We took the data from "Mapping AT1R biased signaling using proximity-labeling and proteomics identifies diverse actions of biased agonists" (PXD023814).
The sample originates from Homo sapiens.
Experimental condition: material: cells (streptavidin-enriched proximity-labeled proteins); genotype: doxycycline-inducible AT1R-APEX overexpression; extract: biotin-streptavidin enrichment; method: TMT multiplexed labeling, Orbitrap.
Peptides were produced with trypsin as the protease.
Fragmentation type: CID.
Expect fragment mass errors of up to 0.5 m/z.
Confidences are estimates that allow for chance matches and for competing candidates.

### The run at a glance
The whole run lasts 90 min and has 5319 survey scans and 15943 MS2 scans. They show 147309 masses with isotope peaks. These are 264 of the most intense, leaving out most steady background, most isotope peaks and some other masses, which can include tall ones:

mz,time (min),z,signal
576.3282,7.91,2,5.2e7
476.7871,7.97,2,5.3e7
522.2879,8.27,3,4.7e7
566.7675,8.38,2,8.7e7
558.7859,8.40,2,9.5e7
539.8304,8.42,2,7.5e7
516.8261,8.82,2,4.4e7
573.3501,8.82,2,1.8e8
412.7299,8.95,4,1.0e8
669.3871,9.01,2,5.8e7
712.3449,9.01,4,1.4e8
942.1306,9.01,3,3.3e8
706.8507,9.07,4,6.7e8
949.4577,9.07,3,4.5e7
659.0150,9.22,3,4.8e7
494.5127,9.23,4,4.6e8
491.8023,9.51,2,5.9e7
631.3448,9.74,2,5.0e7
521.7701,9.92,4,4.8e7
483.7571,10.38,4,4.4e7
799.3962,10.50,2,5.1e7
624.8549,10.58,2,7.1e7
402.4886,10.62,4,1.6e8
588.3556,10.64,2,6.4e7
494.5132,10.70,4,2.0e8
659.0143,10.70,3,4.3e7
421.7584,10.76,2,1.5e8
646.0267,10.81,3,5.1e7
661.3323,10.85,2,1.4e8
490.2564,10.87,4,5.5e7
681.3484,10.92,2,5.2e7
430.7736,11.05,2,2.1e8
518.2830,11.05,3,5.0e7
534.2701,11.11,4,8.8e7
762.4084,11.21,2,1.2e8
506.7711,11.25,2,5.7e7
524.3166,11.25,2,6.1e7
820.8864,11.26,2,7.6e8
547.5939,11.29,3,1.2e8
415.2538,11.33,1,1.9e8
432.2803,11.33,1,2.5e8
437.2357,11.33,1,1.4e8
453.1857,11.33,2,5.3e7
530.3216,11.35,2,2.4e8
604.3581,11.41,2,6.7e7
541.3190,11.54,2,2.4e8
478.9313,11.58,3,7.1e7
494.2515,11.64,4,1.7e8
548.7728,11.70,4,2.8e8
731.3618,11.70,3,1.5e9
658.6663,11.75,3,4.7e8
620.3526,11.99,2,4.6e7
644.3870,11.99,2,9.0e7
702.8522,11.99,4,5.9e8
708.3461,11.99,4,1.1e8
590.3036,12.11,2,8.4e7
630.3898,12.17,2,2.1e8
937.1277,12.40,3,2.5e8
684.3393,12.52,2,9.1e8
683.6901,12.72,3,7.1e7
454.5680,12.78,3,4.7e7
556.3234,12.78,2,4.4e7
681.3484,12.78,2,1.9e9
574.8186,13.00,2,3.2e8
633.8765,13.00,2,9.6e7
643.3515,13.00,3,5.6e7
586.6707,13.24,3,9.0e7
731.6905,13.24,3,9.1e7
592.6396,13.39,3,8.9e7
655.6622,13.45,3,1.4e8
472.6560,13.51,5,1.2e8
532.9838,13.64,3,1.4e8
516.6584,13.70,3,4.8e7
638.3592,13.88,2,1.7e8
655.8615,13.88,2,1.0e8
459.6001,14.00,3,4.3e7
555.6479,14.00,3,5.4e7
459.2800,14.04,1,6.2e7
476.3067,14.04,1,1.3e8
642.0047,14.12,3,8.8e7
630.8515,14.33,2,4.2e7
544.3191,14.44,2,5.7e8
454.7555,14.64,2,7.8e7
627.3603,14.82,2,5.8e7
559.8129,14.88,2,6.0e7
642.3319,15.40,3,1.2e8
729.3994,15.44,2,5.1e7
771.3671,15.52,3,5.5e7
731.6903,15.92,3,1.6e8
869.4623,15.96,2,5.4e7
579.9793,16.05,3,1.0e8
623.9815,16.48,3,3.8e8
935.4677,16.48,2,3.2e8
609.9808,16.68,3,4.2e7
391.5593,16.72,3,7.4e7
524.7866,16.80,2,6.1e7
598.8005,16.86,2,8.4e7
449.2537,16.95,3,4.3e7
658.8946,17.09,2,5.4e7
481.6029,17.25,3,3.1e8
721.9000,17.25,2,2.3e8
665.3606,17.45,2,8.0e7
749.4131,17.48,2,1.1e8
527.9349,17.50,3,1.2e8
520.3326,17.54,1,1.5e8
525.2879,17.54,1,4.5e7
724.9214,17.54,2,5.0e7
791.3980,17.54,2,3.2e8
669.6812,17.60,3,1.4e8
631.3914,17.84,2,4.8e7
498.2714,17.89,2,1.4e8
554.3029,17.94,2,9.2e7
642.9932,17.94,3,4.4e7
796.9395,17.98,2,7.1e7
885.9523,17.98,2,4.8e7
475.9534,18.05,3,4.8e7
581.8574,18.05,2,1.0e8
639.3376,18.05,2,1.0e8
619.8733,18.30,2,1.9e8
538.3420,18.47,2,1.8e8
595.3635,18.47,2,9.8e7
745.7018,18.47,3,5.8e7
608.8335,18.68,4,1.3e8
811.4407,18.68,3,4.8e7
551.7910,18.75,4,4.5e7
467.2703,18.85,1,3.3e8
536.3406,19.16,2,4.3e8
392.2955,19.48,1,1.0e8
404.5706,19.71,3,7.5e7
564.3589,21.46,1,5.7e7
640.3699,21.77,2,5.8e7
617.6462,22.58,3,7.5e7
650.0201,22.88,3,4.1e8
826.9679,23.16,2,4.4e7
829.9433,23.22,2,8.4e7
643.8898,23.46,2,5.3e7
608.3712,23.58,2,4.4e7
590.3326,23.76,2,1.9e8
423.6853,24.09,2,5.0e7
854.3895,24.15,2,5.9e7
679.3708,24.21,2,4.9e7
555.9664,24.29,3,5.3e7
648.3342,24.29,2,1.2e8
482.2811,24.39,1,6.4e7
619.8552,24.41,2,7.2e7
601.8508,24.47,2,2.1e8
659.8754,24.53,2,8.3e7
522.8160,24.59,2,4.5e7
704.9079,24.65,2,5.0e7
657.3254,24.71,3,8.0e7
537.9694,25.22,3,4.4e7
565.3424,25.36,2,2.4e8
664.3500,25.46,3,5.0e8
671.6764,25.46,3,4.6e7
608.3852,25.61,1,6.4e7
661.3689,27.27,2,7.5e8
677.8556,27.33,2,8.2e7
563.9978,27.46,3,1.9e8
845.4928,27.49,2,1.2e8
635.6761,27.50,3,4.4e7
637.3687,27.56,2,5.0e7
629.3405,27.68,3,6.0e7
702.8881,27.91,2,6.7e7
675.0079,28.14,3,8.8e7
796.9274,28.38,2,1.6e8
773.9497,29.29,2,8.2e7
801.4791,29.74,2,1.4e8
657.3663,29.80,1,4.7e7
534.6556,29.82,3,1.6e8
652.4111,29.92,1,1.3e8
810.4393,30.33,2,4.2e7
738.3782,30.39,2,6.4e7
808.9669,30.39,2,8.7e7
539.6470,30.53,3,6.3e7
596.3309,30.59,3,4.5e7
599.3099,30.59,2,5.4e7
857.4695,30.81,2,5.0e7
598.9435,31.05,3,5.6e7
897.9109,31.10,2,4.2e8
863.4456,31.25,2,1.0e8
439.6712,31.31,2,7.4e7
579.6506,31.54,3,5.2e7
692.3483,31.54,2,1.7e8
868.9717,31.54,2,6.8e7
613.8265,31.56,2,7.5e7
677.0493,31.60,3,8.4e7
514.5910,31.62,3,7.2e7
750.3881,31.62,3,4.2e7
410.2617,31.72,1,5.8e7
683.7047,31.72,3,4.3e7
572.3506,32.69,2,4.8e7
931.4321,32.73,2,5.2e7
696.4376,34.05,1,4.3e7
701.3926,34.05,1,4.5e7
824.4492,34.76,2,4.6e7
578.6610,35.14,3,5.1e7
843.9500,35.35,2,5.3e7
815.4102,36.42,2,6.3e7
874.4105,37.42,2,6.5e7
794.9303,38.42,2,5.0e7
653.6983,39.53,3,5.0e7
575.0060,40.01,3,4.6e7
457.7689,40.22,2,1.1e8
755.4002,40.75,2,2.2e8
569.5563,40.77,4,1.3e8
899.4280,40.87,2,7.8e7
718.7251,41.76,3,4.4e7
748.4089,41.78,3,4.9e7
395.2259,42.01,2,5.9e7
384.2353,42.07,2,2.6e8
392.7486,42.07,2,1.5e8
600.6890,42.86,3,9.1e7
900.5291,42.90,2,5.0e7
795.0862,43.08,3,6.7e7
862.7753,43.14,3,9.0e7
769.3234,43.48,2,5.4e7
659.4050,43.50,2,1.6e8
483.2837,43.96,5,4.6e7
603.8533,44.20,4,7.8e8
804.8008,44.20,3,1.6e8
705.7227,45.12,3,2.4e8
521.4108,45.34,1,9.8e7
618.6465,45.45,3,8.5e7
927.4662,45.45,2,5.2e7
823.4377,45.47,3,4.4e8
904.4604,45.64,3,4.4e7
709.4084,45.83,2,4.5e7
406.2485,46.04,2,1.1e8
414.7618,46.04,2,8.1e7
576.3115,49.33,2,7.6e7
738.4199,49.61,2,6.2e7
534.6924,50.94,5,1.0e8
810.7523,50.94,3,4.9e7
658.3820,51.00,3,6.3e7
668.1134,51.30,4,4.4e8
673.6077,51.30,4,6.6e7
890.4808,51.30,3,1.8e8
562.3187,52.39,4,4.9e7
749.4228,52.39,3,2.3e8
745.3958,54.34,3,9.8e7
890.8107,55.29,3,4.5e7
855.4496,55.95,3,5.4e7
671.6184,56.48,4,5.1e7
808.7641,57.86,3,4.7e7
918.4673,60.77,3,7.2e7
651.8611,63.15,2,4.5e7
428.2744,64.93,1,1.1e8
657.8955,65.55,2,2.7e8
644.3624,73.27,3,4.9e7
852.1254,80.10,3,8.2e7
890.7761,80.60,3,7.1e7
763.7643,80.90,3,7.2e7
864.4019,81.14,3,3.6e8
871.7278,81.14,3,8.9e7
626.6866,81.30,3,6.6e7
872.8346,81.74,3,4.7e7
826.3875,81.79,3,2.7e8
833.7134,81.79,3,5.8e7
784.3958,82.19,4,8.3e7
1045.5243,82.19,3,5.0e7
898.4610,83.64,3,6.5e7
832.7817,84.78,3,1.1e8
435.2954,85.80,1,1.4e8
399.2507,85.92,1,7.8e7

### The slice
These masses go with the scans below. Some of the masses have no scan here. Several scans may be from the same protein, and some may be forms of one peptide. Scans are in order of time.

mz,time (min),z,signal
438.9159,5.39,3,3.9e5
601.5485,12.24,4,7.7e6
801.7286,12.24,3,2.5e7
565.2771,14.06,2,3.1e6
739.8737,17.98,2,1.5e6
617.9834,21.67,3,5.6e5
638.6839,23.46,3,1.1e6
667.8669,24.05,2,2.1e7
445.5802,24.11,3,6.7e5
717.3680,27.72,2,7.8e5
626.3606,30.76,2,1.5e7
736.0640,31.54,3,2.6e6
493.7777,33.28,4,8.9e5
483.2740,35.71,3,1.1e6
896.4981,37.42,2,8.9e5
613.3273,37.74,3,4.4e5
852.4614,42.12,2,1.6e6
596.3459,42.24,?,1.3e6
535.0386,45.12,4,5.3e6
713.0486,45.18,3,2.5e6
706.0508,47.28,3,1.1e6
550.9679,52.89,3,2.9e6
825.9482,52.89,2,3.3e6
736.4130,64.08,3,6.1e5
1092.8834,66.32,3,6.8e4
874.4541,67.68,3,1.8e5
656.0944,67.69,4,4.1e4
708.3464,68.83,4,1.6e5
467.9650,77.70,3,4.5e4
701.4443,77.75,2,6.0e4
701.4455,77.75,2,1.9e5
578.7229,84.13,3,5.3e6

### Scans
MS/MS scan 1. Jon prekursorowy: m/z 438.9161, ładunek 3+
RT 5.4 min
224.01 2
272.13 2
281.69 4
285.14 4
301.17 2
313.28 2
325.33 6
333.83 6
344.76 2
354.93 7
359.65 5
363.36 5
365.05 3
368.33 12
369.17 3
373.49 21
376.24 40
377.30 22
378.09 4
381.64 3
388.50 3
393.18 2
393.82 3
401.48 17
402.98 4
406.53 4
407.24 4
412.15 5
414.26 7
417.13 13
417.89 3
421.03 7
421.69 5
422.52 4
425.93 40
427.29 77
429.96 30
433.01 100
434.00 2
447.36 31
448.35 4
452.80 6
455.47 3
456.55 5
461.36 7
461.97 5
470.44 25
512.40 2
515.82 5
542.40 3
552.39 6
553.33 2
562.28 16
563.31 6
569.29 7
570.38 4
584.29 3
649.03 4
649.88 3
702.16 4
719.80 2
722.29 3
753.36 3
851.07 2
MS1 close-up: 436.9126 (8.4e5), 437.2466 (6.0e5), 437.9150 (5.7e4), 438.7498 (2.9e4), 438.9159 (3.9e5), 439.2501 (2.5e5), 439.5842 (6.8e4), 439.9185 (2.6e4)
Potential peptides: {"QRLGGGPSDAK(+229.16)": "99%"}
Protein: RAC-beta serine/threonine-protein kinase (AKT2, P31751)
Peak identities: 433.01 precursor-H2O³⁺, 427.29 a_4, 425.93 b_9-H2O²⁺, 376.24 y_1, 447.36 y_2, 470.44 b_10²⁺, 373.49 y_5²⁺, 562.28 y_3, 368.33 b_8-H2O²⁺, 569.29 b_6, 563.31 y_3 iso1, 448.35 y_2 iso1, 753.36 b_8, 512.40 b_5

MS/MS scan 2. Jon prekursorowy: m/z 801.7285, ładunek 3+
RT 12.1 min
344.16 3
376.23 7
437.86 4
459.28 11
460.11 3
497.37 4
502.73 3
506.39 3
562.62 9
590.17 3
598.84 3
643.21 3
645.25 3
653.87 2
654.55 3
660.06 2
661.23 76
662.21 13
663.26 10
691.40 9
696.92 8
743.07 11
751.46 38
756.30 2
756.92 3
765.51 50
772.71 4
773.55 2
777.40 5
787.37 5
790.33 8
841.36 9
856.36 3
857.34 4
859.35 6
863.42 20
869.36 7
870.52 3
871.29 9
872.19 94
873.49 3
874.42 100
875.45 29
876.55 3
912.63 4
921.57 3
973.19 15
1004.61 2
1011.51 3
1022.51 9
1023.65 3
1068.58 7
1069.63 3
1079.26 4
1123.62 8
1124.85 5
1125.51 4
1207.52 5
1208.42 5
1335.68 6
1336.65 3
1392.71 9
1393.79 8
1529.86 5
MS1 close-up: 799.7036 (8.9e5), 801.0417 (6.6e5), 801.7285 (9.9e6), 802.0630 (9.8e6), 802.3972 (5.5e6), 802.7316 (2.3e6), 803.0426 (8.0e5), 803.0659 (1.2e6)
Potential peptides: {"(+229.16)-NDSDPTYGQQGHPNTWK(+229.16)": "99%"}
Protein: Lipoma-preferred partner (LPP, Q93052)
Peak identities: 874.42 y_5, 872.19 y_13²⁺, 661.23 b_4, 765.51 b_12²⁺, 875.45 y_5 iso1, 863.42 y_13-NH3²⁺ or y_13-H2O²⁺, 973.19 y_15²⁺, 662.21 b_4 iso1, 459.28 b_2, 1022.51 b_7, 841.36 b_6-H2O, 871.29 b_14²⁺, 1392.71 b_11, 562.62 y_2, 691.40 y_10²⁺, 1393.79 b_11 iso1, 696.92 b_11²⁺, 376.23 y_1, 1068.58 y_7, 859.35 b_6, 1335.68 b_10, 777.40 y_4, 1207.52 b_9, 1529.86 b_12, 437.86 y_5²⁺, 921.57 b_15²⁺, 1069.63 y_7 iso1, 1336.65 b_10 iso1, 506.39 y_6²⁺, 344.16 b_1, 1011.51 y_6, 598.84 y_8²⁺, 460.11 b_2 iso1, 1023.65 b_7 iso1

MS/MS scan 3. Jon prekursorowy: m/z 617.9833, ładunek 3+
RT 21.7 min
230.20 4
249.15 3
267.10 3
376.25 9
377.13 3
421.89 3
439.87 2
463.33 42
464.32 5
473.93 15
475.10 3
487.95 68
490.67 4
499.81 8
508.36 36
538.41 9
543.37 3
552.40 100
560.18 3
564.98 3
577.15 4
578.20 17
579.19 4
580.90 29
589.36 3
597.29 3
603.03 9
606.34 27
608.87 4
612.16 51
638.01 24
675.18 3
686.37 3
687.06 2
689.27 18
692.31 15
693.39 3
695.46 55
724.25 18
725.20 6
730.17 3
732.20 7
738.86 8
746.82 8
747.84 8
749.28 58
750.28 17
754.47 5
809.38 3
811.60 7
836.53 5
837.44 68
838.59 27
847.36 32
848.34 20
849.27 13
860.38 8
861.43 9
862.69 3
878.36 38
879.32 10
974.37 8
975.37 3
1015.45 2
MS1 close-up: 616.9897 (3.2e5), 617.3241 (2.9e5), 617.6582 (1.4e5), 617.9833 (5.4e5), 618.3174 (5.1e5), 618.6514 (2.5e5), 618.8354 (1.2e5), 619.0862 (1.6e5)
Potential peptides: {"(+229.16)-DMTFLHEGNDSK(+229.16)": "99%"}
Protein: Rap guanine nucleotide exchange factor 6 (RAPGEF6, Q8TEU7)
Peak identities: 552.40 b_7²⁺, 487.95 b_6²⁺, 837.44 b_5, 749.28 y_5, 695.46 b_10²⁺, 612.16 precursor-H2O³⁺, 463.33 y_2, 878.36 y_6, 508.36 y_7²⁺, 580.90 b_8²⁺, 838.59 b_5 iso1, 638.01 b_9²⁺, 689.27 y_10²⁺, 724.25 b_4, 750.28 y_5 iso1, 578.20 y_3, 692.31 y_4, 879.32 y_6 iso1, 376.25 y_1, 860.38 y_6-H2O, 738.86 b_11²⁺, 974.37 b_6, 725.20 b_4 iso1, 464.32 y_2 iso1, 754.47 y_11²⁺, 579.19 y_3 iso1, 577.15 b_3, 693.39 y_4 iso1, 809.38 a_5, 975.37 b_6 iso1, 564.98 y_8²⁺, 377.13 y_1 iso1, 439.87 y_6²⁺, 1015.45 y_7

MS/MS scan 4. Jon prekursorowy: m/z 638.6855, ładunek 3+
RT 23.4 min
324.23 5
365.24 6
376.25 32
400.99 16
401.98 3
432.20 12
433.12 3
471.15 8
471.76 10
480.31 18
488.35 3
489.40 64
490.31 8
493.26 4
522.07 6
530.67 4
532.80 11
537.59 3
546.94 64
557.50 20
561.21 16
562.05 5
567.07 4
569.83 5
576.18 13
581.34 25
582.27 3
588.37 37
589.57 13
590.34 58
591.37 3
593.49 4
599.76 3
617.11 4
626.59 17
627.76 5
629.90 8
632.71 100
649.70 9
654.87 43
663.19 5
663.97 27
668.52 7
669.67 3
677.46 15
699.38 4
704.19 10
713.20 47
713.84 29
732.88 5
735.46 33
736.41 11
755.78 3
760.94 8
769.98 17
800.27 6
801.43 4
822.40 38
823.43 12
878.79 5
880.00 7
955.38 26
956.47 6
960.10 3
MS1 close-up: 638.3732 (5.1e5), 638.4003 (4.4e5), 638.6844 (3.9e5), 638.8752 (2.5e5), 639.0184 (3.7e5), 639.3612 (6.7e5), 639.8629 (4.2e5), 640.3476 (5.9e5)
Potential peptides: {"(+229.16)-SDEAPPEHSFVLK(+229.16)": "99%"}
Protein: Protein phosphatase Slingshot homolog 2 (SSH2, Q76I76)
Peak identities: 632.71 precursor-H2O³⁺, 546.94 b_8²⁺, 489.40 y_2, 590.34 b_9²⁺, 713.20 b_11²⁺, 654.87 b_10-H2O²⁺, 822.40 y_5, 588.37 y_3, 735.46 y_4, 376.25 y_1, 663.97 b_10²⁺, 955.38 b_7, 581.34 b_9-H2O²⁺, 480.31 y_6²⁺, 769.98 b_12²⁺, 561.21 b_3, 677.46 y_10²⁺, 589.57 y_3 iso1, 823.43 y_5 iso1, 432.20 b_2, 736.41 y_4 iso1, 490.31 y_2 iso1, 760.94 b_12-H2O²⁺, 956.47 b_7 iso1, 562.05 b_3 iso1, 593.49 y_8²⁺, 433.12 b_2 iso1

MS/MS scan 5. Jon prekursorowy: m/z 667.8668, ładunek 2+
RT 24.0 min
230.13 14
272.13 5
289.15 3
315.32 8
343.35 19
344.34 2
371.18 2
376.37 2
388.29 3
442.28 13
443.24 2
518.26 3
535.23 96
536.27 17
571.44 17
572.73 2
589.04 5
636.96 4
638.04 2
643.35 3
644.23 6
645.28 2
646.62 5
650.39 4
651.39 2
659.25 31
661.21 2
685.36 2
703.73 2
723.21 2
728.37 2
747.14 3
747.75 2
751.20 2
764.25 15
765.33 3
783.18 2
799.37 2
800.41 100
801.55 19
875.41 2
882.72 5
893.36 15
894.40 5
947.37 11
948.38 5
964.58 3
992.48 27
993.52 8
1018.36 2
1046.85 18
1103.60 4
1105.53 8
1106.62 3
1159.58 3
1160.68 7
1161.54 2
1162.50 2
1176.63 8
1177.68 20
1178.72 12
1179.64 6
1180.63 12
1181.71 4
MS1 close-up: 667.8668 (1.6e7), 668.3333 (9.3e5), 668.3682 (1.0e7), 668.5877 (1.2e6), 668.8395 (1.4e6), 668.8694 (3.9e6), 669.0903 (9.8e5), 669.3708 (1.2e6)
Potential peptides: {"(+229.16)-LVENDFVGGR": "99%"}
Protein: Plakophilin-2 (PKP2, Q99959)
Peak identities: 800.41 b_5, 535.23 y_5, 659.25 precursor-H2O²⁺, 992.48 y_9, 343.35 b_1, 801.55 b_5 iso1, 1046.85 b_7, 571.44 b_3, 536.27 y_5 iso1, 764.25 y_7, 893.36 y_8, 442.28 b_2, 947.37 b_6, 315.32 a_1, 993.52 y_9 iso1, 1160.68 b_9, 948.38 b_6 iso1, 272.13 y_3-NH3, 894.40 y_8 iso1, 650.39 y_6, 1103.60 b_8, 765.33 y_7 iso1, 289.15 y_3, 388.29 y_4, 518.26 y_5-NH3, 685.36 b_4, 651.39 y_6 iso1, 1161.54 b_9 iso1, 443.24 b_2 iso1

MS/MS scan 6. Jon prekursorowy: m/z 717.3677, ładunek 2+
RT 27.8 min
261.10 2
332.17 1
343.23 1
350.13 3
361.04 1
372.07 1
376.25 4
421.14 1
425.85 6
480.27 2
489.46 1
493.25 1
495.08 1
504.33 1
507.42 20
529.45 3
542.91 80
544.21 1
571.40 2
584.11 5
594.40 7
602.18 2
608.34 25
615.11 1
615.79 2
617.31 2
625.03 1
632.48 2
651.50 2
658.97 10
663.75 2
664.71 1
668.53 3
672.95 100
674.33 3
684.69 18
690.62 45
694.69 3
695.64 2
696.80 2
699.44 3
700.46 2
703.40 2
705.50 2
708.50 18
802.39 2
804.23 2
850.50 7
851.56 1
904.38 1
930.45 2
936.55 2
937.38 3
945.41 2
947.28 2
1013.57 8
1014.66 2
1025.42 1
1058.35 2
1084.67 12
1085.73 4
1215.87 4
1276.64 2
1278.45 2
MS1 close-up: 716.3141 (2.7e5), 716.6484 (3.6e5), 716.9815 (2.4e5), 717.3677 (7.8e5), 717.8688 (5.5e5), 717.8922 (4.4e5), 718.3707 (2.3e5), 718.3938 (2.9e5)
Potential peptides: {"(+229.16)-IHQIEYAMEA": "99%"}
Protein: Proteasome subunit alpha type-1 (PSMA1, P25786)
Peak identities: 672.95 b_9²⁺, 542.91 b_7²⁺, 608.34 b_3, 507.42 b_6²⁺, 708.50 precursor-H2O²⁺, 1084.67 b_7, 1013.57 b_6, 850.50 b_5, 425.85 b_5²⁺, 584.11 y_5, 1085.73 b_7 iso1, 350.13 y_3, 937.38 y_8-NH3, 1014.66 b_6 iso1, 851.56 b_5 iso1

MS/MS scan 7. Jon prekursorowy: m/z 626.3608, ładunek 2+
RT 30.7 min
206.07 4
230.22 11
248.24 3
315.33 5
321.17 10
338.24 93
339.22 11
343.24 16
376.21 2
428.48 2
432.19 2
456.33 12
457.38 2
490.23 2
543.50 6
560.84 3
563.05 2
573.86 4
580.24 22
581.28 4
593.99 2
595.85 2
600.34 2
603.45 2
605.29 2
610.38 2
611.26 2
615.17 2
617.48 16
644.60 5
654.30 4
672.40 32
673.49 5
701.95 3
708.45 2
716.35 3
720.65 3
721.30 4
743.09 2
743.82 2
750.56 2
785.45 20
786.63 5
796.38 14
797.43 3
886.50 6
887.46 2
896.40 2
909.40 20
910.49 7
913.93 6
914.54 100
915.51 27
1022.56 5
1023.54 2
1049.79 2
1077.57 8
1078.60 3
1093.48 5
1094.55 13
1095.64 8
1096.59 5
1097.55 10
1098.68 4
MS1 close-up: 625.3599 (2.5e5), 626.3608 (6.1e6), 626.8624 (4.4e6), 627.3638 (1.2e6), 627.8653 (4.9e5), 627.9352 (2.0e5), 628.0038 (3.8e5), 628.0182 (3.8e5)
Potential peptides: {"(+229.16)-LISEIEYR": "99%"}
Protein: Palladin (PALLD, Q8WX93)
Peak identities: 914.54 b_6, 338.24 y_2, 672.40 b_4, 915.51 b_6 iso1, 580.24 y_4, 909.40 y_7, 785.45 b_5, 617.48 precursor-H2O²⁺, 343.24 b_1, 796.38 y_6, 456.33 b_2, 321.17 y_2-NH3, 1077.57 b_7, 910.49 y_7 iso1, 886.50 a_6, 543.50 b_3, 786.63 b_5 iso1, 315.33 a_1, 673.49 b_4 iso1, 581.28 y_4 iso1, 654.30 b_4-H2O, 797.43 y_6 iso1, 1078.60 b_7 iso1, 457.38 b_2 iso1

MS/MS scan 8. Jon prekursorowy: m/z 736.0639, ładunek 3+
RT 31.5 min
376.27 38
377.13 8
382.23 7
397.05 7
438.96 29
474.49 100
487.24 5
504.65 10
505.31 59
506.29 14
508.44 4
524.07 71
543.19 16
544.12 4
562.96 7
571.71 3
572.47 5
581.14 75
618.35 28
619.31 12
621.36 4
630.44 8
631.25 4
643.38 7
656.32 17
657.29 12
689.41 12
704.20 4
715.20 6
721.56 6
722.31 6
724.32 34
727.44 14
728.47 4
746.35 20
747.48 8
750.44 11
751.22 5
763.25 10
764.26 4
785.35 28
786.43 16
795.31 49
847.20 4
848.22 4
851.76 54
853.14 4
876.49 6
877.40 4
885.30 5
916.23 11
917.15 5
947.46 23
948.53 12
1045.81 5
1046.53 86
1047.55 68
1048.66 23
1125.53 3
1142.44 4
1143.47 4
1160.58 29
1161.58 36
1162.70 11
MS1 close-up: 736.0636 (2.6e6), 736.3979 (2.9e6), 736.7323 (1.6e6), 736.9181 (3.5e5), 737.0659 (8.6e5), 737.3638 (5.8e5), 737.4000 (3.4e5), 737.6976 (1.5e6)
Potential peptides: {"(+229.16)-C(+57.02)SSQALAVPESTGALEK(+229.16)": "99%"}
Protein: Rap guanine nucleotide exchange factor 6 (RAPGEF6, Q8TEU7)
Peak identities: 1046.53 b_8, 581.14 y_9²⁺, 524.07 b_8²⁺, 1047.55 b_8 iso1, 505.31 y_2, 851.76 b_15²⁺, 795.31 b_14²⁺, 376.27 y_1, 1160.58 y_9, 618.35 y_3, 947.46 b_7, 746.35 y_5 or b_5-NH3, 506.29 y_2 iso1, 689.41 y_4, 948.53 b_7 iso1, 619.31 y_3 iso1, 750.44 b_13-H2O²⁺, 916.23 b_16²⁺, 763.25 b_5, 630.44 y_10²⁺, 377.13 y_1 iso1, 876.49 b_6, 487.24 y_2-H2O, 764.26 b_5 iso1, 621.36 y_10-H2O²⁺, 1125.53 b_9-H2O

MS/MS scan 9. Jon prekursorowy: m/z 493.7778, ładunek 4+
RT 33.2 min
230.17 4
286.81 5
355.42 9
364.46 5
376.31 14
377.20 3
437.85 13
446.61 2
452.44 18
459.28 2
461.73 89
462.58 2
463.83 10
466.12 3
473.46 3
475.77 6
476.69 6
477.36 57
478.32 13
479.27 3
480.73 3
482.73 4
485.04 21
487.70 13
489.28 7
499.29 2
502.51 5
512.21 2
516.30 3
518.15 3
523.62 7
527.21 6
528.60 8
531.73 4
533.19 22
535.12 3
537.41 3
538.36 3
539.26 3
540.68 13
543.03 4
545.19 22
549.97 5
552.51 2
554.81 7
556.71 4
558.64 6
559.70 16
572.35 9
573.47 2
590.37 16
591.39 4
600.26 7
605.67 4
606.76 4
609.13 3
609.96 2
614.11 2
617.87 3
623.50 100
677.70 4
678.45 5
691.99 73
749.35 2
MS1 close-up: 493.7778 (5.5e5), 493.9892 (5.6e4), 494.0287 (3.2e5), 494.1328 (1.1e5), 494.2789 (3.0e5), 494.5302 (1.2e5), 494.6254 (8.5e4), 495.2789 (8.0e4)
Potential peptides: {"(+229.16)-FRPEDELEHLTK(+229.16)": "99%"}
Protein: Lipoma-preferred partner (LPP, Q93052)
Peak identities: 623.50 b_8²⁺, 461.73 b_9³⁺, 691.99 b_9²⁺, 477.36 y_2, 533.19 b_2 or b_11³⁺, 590.37 y_3, 376.31 y_1, 437.85 b_5²⁺, 478.32 y_2 iso1, 572.35 y_3-H2O, 591.39 y_3 iso1

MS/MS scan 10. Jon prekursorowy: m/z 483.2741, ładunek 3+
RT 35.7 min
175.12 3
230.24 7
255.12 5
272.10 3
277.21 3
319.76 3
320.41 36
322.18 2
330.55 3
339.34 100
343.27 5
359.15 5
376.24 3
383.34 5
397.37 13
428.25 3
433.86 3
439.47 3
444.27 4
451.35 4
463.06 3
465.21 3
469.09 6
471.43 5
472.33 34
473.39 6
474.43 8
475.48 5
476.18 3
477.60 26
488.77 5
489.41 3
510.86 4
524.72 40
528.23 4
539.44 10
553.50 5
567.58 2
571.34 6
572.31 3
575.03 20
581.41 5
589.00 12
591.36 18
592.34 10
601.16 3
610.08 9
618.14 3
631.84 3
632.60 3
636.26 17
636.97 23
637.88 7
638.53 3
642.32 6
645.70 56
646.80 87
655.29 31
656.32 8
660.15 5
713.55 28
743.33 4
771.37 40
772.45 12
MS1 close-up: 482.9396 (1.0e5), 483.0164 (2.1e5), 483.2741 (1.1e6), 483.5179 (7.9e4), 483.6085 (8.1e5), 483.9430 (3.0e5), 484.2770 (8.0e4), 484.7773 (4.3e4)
Potential peptides: {"(+229.16)-LEVAELNGVPR + a sodium ion in place of a proton (+21.982 Da) (site open)": "40%"}
Protein: Plakophilin-2 (PKP2, Q99959), if the peptide is right
Peak identities: 472.33 b_2, 655.29 y_6, 477.60 precursor-H2O³⁺, 397.37 b_5²⁺, 589.00 b_9²⁺, 539.44 b_8²⁺, 656.32 y_6 iso1, 642.32 b_4, 571.34 b_3, 473.39 b_2 iso1, 488.77 y_9²⁺, 343.27 b_1, 444.27 a_2, 175.12 y_1, 428.25 y_4, 272.10 y_2, 572.31 b_3 iso1

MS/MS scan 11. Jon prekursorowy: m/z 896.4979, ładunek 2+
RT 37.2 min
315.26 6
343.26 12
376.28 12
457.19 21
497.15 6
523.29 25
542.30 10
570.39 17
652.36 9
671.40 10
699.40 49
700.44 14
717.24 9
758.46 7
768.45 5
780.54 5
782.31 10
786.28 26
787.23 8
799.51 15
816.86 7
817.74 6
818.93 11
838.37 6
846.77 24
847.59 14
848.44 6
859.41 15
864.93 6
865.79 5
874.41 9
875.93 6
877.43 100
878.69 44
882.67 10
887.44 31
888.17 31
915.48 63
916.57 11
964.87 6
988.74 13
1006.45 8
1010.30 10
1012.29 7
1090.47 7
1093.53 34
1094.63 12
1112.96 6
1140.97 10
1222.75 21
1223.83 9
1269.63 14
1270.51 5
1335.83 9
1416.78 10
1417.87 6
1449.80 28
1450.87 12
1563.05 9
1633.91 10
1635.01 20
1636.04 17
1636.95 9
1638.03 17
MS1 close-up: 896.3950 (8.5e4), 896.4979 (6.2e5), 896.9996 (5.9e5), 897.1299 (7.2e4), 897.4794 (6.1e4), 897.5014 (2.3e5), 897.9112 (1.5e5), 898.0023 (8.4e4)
Potential peptides: {"(+229.16)-INLESEPQEFK(+229.16)": "99%"}
Protein: Isoform 2 of PDZ and LIM domain protein 3 (PDLIM3, Q53GG5-2) (or a close relative)
Peak identities: 877.43 y_5, 915.48 b_6, 699.40 b_4, 1093.53 y_7, 887.44 precursor-H2O²⁺, 1449.80 y_10, 523.29 y_2, 457.19 b_2, 570.39 b_3, 859.41 y_5-H2O, 700.44 b_4 iso1, 1269.63 b_9, 1450.87 y_10 iso1, 343.26 b_1, 376.28 y_1, 1094.63 y_7 iso1, 916.57 b_6 iso1, 1416.78 b_10, 671.40 a_4, 542.30 a_3, 652.36 y_3, 1006.45 y_6, 758.46 a_5, 315.26 a_1, 1417.87 b_10 iso1, 1270.51 b_9 iso1, 768.45 b_5-H2O, 780.54 y_4

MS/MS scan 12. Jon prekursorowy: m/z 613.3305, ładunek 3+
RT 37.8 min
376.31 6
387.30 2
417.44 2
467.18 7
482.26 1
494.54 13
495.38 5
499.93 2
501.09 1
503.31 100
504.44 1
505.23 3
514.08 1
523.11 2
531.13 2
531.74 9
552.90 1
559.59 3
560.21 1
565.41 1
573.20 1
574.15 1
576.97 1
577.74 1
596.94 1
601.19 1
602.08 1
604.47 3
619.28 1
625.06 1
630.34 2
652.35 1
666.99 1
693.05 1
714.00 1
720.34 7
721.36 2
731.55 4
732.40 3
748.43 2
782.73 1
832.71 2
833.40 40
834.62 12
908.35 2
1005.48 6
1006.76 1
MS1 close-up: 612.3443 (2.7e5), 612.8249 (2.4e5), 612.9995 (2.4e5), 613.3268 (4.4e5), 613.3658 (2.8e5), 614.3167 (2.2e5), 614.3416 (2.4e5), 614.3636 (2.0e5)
Potential peptides: {"(+229.16)-ETLFIPC(+57.02)ENEK(+229.16)": "99%"}
Protein: Peptide-N(4)-(N-acetyl-beta-glucosaminyl)asparagine amidase (NGLY1, Q96IV0)
Peak identities: 503.31 y_6²⁺, 833.40 b_5, 494.54 y_6-H2O²⁺ or y_6-NH3²⁺, 720.34 b_4, 1005.48 y_6, 376.31 y_1, 559.59 y_7²⁺, 505.23 y_2, 721.36 b_4 iso1

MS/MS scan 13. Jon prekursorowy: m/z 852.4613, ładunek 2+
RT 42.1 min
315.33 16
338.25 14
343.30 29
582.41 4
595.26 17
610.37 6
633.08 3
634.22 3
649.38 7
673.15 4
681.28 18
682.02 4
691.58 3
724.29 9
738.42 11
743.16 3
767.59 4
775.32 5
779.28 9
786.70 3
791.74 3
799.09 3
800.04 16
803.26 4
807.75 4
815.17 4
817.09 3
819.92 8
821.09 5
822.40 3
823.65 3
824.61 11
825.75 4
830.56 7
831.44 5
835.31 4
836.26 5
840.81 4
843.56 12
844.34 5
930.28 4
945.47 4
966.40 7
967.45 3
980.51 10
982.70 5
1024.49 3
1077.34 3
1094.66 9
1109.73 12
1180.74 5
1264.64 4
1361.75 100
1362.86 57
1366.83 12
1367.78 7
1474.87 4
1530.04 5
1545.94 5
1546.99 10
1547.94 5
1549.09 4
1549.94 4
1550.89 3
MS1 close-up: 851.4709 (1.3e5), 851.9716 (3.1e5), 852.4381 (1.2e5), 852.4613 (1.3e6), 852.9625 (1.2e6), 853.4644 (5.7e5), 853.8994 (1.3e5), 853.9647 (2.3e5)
Potential peptides: {"(+229.16)-LPGIQLEEAGEYR": "99%"}
Protein: Natural cytotoxicity triggering receptor 3 ligand 1 (NCR3LG1, Q68D85)
Peak identities: 1361.75 y_12, 1362.86 y_12 iso1, 343.30 b_1, 681.28 y_12²⁺, 595.26 y_5, 315.33 a_1, 338.25 y_2, 843.56 precursor-H2O²⁺, 1366.83 b_11, 1109.73 b_8, 738.42 b_5, 980.51 b_7, 724.29 y_6, 1094.66 y_9, 966.40 y_8, 1367.78 b_11 iso1, 610.37 b_4, 1530.04 b_12, 1180.74 b_9, 1264.64 y_11, 835.31 y_7-H2O, 582.41 a_4, 967.45 y_8 iso1, 823.65 a_6, 633.08 y_11²⁺

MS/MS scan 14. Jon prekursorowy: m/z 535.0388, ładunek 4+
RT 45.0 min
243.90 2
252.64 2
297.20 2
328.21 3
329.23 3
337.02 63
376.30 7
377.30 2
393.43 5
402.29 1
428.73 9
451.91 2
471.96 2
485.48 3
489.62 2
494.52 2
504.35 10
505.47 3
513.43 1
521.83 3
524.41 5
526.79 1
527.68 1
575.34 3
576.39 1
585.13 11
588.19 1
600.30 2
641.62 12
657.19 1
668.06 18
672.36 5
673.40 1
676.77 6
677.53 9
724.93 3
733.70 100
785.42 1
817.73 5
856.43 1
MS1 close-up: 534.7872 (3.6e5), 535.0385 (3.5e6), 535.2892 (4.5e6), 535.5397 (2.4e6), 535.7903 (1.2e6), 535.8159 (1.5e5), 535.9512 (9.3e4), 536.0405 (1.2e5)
Potential peptides: {"(+229.16)-LEQGQAIDDLMPAQK(+229.16) plus a sodium ion in place of a proton (+21.982 Da), site not determined": "90%"}
Protein: Creatine kinase B-type (CKB, P12277)
Peak identities: 733.70 b_11²⁺, 337.02 y_4²⁺, 668.06 b_10²⁺ or y_10-H2O²⁺, 641.62 y_9²⁺, 585.13 y_8²⁺, 504.35 y_2, 428.73 b_6²⁺, 376.30 y_1, 676.77 y_10²⁺, 672.36 y_4, 485.48 b_7²⁺, 575.34 y_3, 505.47 y_2 iso1, 600.30 b_3, 377.30 y_1 iso1, 673.40 y_4 iso1, 576.39 y_3 iso1

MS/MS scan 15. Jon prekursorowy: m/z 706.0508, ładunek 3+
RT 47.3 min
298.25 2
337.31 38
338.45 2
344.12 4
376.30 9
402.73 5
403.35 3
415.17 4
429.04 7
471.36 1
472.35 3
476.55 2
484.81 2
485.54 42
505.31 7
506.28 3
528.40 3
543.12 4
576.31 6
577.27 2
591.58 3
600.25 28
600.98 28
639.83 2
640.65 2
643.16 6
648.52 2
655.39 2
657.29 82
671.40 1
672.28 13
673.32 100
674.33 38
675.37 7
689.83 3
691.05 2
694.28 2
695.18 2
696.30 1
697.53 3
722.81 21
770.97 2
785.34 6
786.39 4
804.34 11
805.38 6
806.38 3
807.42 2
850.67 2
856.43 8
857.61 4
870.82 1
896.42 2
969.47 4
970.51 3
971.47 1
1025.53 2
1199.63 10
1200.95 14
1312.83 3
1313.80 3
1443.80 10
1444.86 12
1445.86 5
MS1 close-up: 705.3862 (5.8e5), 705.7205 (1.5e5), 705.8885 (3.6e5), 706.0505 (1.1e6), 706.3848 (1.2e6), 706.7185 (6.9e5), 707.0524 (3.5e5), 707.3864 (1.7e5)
Compared with scan 14, this peptide measures about 21.00 Da lighter. The peaks in common include that scan's b_7²⁺, y_1 and y_4²⁺. Shifted by that mass, divided by the ion's charge: scan 14's b_11²⁺ to 722.81.
Potential peptides: {"(+229.16)-LEQGQAIDDLMPAQ(+0.98)K(+229.16)": "99%"}
Protein: Creatine kinase B-type (CKB, P12277)
Peak identities: 673.32 y_4, 657.29 b_4 or b_10²⁺, 485.54 b_7²⁺, 674.33 y_4 iso1, 337.31 y_4²⁺, 600.25 b_3 or b_9²⁺, 722.81 b_11²⁺, 804.34 y_5, 1199.63 b_9, 1443.80 b_11, 376.30 y_1, 856.43 b_6, 505.31 y_2, 785.34 b_5, 805.38 y_5 iso1, 576.31 y_3, 402.73 y_5²⁺, 857.61 b_6 iso1, 969.47 b_7, 472.35 b_2, 506.28 y_2 iso1, 970.51 b_7 iso1, 1312.83 b_10, 655.39 y_4-H2O, 577.27 y_3 iso1, 770.97 b_12²⁺

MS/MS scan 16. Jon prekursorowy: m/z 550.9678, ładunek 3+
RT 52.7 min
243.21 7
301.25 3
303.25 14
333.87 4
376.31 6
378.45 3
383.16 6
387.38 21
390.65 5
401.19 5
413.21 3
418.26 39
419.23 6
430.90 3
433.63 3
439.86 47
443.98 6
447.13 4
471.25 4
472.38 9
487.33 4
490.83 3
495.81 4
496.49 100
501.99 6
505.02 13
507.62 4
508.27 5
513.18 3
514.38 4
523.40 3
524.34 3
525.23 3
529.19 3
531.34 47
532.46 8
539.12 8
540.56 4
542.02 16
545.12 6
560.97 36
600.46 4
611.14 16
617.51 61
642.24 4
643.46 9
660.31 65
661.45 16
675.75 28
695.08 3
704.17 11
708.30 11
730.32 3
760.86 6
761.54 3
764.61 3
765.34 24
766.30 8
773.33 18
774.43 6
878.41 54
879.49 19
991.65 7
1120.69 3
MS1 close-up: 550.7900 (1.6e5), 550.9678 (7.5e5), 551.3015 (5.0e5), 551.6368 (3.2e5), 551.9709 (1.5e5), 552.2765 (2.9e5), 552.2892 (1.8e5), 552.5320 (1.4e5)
Potential peptides: {"(+229.16)-YDSLGLLELDQR": "99%"}
Protein: RAC-beta serine/threonine-protein kinase (AKT2, P31751)
Peak identities: 496.49 b_7²⁺, 660.31 y_5, 617.51 b_9²⁺, 878.41 b_6, 439.86 b_6²⁺, 531.34 y_4, 418.26 y_3, 560.97 b_8²⁺, 765.34 b_5, 387.38 y_6²⁺, 879.49 b_6 iso1, 773.33 y_6, 661.45 y_5 iso1, 303.25 y_2, 708.30 b_4, 472.38 y_8²⁺, 532.46 y_4 iso1, 766.30 b_5 iso1, 991.65 b_7, 774.43 y_6 iso1, 419.23 y_3 iso1, 508.27 b_2, 401.19 y_3-NH3, 642.24 y_5-H2O, 1120.69 b_8

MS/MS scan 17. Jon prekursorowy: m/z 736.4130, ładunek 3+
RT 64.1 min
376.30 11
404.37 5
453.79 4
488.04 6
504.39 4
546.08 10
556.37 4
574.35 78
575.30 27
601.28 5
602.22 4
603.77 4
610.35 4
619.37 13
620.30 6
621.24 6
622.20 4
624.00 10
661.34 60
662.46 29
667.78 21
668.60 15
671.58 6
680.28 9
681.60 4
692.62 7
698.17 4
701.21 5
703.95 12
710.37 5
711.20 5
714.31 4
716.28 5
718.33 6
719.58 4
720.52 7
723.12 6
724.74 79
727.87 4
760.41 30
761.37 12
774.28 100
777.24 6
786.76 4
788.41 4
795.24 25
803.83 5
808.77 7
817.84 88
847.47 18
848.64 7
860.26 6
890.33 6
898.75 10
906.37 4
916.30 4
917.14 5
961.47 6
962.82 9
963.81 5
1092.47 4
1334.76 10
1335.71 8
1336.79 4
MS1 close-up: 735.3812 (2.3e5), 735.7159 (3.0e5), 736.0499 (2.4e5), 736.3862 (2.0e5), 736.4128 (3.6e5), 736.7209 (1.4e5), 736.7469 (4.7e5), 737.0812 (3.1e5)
Potential peptides: {"(+229.16)-VYELLGGEEDIVSPTK(+229.16)": "99%"}
Protein: FYVE, RhoGEF and PH domain-containing protein 1 (FGD1, P98174)
Peak identities: 774.28 b_12²⁺, 817.84 b_13²⁺, 724.74 b_11²⁺, 574.35 y_3, 661.34 y_4, 760.41 y_5, 662.46 y_4 iso1, 575.30 y_3 iso1, 667.78 b_10²⁺, 847.47 b_5, 761.37 y_5 iso1, 376.30 y_1, 546.08 b_8²⁺, 624.00 y_9²⁺, 1334.76 b_10, 1335.71 b_10 iso1, 848.64 b_5 iso1, 961.47 b_7, 621.24 b_3, 601.28 b_9-H2O²⁺, 610.35 b_9²⁺, 556.37 y_3-H2O

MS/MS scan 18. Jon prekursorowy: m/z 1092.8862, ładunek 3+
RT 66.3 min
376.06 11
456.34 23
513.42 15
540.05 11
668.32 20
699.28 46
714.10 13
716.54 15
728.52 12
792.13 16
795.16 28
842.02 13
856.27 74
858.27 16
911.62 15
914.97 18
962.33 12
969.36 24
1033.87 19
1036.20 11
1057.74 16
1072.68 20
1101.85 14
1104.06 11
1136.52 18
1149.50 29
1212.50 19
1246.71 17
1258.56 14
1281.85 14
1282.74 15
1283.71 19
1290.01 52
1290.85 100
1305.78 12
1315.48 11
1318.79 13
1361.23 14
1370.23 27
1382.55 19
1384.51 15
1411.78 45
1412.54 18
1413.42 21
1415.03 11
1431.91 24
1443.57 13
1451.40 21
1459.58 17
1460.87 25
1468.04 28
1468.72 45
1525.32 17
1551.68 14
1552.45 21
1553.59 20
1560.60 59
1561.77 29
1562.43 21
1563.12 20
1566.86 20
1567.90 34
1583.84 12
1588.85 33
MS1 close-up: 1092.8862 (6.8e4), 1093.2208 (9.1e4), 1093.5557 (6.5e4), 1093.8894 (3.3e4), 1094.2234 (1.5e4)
Potential peptides: unknown

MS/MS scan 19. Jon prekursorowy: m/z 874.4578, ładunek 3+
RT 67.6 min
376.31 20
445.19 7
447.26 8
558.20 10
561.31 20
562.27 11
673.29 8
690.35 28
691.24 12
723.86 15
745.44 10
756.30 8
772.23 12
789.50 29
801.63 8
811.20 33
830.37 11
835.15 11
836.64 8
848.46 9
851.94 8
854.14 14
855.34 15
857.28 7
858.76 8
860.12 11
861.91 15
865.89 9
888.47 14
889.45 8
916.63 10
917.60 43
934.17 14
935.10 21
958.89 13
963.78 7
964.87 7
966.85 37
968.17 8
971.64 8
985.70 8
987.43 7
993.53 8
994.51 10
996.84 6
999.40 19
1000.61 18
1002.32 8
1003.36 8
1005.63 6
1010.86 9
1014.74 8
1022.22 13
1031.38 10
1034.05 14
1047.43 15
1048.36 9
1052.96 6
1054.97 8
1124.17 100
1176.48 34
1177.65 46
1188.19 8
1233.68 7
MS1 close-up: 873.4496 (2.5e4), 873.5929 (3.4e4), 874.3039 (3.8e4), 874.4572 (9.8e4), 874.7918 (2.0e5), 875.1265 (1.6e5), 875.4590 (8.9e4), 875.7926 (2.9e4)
Potential peptides: {"(+229.16)-GC(+57.02)DC(+57.02)LVLEPSEMIVVENAK(+229.16)": "90%"}
Protein: Rap guanine nucleotide exchange factor 6 (RAPGEF6, Q8TEU7)
Peak identities: 966.85 b_15²⁺, 1176.48 b_8, 811.20 b_12²⁺, 789.50 y_5, 690.35 y_4, 376.31 y_1, 561.31 y_3, 1047.43 b_7, 723.86 y_11²⁺, 888.47 y_6, 691.24 y_4 iso1, 745.44 b_11²⁺, 1048.36 b_7 iso1, 447.26 y_2, 889.45 y_6 iso1, 673.29 y_4-NH3

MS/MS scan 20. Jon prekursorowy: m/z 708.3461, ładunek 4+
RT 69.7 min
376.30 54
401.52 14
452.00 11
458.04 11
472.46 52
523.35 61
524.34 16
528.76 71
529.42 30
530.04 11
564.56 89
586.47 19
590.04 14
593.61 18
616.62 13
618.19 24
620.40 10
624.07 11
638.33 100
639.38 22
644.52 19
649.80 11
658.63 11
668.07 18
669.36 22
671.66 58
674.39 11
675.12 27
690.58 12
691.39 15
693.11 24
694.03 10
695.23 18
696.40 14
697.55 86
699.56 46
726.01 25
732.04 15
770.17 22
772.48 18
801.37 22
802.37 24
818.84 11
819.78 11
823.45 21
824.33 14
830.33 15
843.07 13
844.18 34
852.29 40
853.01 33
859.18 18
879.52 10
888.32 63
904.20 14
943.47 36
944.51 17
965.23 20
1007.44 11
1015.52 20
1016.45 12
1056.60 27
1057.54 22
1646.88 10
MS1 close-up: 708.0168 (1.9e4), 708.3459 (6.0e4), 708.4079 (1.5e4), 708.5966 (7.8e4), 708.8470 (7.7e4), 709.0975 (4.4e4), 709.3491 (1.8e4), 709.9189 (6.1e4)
Potential peptides: {"(+229.16)-WMAPEVIAC(+57.02)DENPDATYDFK(+229.16)": "90%"}
Protein: TRAF2 and NCK-interacting protein kinase (TNIK, Q9UKE5)
Peak identities: 638.33 y_3, 528.76 b_7²⁺, 888.32 y_13²⁺, 523.35 y_2, 376.30 y_1, 472.46 b_6²⁺, 852.29 y_12²⁺, 943.47 b_6, 1056.60 b_7, 618.19 b_3, 1057.54 b_7 iso1, 801.37 y_4, 639.38 y_3 iso1, 823.45 b_12²⁺, 1015.52 b_16²⁺, 965.23 b_15²⁺, 772.48 y_11²⁺, 524.34 y_2 iso1, 452.00 y_5²⁺, 620.40 y_3-H2O

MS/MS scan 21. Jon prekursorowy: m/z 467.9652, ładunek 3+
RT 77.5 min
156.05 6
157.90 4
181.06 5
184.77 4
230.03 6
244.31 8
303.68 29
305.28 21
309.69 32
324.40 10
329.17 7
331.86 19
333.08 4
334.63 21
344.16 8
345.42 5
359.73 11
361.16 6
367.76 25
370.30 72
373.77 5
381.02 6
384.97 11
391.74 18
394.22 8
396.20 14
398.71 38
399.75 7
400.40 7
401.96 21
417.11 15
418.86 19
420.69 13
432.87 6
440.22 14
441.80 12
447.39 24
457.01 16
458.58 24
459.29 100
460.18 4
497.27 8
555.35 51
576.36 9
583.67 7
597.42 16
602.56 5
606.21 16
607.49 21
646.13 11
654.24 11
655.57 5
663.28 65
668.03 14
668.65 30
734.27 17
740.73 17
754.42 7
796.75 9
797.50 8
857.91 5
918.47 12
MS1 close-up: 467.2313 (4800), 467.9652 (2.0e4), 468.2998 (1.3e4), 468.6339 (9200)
Potential peptides: {"(+229.16)-ILVLAGFGNLR": "99%"}
Protein: Eukaryotic translation initiation factor 2A (EIF2A, Q9BY44)
Peak identities: 459.29 y_4, 370.30 b_5²⁺, 663.28 y_6, 555.35 b_3, 398.71 b_6²⁺, 668.65 b_4, 303.68 y_5²⁺, 367.76 y_7²⁺, 401.96 y_3, 734.27 y_7, 606.21 y_5, 230.03 y_4²⁺, 361.16 b_5-H2O²⁺, 460.18 y_4 iso1

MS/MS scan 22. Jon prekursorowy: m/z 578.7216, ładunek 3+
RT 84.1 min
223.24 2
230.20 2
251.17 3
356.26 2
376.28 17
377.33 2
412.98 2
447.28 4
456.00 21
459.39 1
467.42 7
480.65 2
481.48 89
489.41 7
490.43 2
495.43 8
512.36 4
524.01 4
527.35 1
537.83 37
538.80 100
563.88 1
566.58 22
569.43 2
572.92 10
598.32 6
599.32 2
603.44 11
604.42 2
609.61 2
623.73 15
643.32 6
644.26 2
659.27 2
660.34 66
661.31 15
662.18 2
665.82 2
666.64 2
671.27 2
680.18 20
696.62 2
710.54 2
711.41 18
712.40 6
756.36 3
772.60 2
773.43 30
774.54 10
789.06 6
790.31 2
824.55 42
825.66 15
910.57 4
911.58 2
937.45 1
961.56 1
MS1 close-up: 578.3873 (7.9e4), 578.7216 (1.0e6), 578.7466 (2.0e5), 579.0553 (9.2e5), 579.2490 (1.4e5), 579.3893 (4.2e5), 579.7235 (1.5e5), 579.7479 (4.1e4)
Potential peptides: {"(+229.16)-ILAAILHLGNLK(+229.16)": "90%"}
Protein: Unconventional myosin-Id (MYO1D, O94832)
Peak identities: 481.48 b_7²⁺, 660.34 y_4, 824.55 b_6, 537.83 b_8²⁺, 773.43 y_5, 566.58 b_9²⁺, 456.00 y_6²⁺, 680.18 b_11²⁺, 711.41 b_5, 376.28 y_1, 623.73 b_10²⁺, 825.66 b_6 iso1, 661.31 y_4 iso1, 603.44 y_3, 572.92 precursor-H2O³⁺, 774.54 y_5 iso1, 489.41 y_2, 598.32 b_4, 712.40 b_5 iso1, 643.32 y_4-NH3, 910.57 y_6, 512.36 y_7²⁺, 756.36 y_5-NH3, 599.32 b_4 iso1, 696.62 y_11²⁺, 412.98 b_6²⁺, 377.33 y_1 iso1, 644.26 y_4-NH3 iso1, 490.43 y_2 iso1, 604.42 y_3 iso1, 911.58 y_6 iso1, 961.56 b_7

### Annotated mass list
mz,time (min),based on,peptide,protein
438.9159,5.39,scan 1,QRLGGGPSDAK(+229.16),AKT2
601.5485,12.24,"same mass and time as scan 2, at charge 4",(+229.16)-NDSDPTYGQQGHPNTWK(+229.16),LPP
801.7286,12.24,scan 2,(+229.16)-NDSDPTYGQQGHPNTWK(+229.16),LPP
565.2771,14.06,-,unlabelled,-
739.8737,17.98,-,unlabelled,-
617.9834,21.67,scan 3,(+229.16)-DMTFLHEGNDSK(+229.16),RAPGEF6
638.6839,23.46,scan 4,(+229.16)-SDEAPPEHSFVLK(+229.16),SSH2
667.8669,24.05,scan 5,(+229.16)-LVENDFVGGR,PKP2
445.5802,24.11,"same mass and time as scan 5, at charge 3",(+229.16)-LVENDFVGGR,PKP2
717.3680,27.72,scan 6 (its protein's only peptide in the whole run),(+229.16)-IHQIEYAMEA,PSMA1 (rests on one peptide)
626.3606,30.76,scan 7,(+229.16)-LISEIEYR,PALLD
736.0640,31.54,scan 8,(+229.16)-C(+57.02)SSQALAVPESTGALEK(+229.16),RAPGEF6
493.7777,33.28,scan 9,(+229.16)-FRPEDELEHLTK(+229.16),LPP
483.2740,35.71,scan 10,(+229.16)-LEVAELNGVPR with a sodium ion in place of a proton (+21.982 Da) (unlocalised) (only a guess),"PKP2, if the peptide is right"
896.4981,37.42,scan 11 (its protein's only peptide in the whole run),(+229.16)-INLESEPQEFK(+229.16),PDLIM3 (or a close relative) (rests on one peptide)
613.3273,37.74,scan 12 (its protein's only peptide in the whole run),(+229.16)-ETLFIPC(+57.02)ENEK(+229.16),NGLY1 (rests on one peptide)
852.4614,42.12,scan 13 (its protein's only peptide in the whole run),(+229.16)-LPGIQLEEAGEYR,NCR3LG1 (rests on one peptide)
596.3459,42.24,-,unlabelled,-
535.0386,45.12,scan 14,"(+229.16)-LEQGQAIDDLMPAQK(+229.16) plus a sodium ion in place of a proton (+21.982 Da), site not determined",CKB
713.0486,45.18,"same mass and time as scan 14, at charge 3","(+229.16)-LEQGQAIDDLMPAQK(+229.16) plus a sodium ion in place of a proton (+21.982 Da), site not determined",CKB
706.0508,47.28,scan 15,(+229.16)-LEQGQAIDDLMPAQ(+0.98)K(+229.16),CKB
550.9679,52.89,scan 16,(+229.16)-YDSLGLLELDQR,AKT2
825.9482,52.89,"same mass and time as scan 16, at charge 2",(+229.16)-YDSLGLLELDQR,AKT2
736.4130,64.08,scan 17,(+229.16)-VYELLGGEEDIVSPTK(+229.16),FGD1
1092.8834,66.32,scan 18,unlabelled,-
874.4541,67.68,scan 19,(+229.16)-GC(+57.02)DC(+57.02)LVLEPSEMIVVENAK(+229.16),RAPGEF6
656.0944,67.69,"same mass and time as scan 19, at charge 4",(+229.16)-GC(+57.02)DC(+57.02)LVLEPSEMIVVENAK(+229.16),RAPGEF6
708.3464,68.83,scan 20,(+229.16)-WMAPEVIAC(+57.02)DENPDATYDFK(+229.16),TNIK
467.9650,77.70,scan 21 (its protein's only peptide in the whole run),(+229.16)-ILVLAGFGNLR,EIF2A (rests on one peptide)
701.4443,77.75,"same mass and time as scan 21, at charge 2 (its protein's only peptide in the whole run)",(+229.16)-ILVLAGFGNLR,EIF2A (rests on one peptide)
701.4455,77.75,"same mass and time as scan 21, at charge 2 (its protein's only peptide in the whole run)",(+229.16)-ILVLAGFGNLR,EIF2A (rests on one peptide)
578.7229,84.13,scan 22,(+229.16)-ILAAILHLGNLK(+229.16),MYO1D

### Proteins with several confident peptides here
- Scans 1 and 16: 2 peptides of RAC-beta serine/threonine-protein kinase (AKT2, P31751). These scans cover residues 391-401 and 456-467 of its 481 residues.
- Scans 2 and 9: 2 peptides of Lipoma-preferred partner (LPP, Q93052). These scans cover residues 311-327 and 387-398 of its 612 residues.
- Scans 3, 8 and 19: 3 peptides of Rap guanine nucleotide exchange factor 6 (RAPGEF6, Q8TEU7). These scans cover residues 104-122, 1019-1030 and 1293-1309 of its 1601 residues.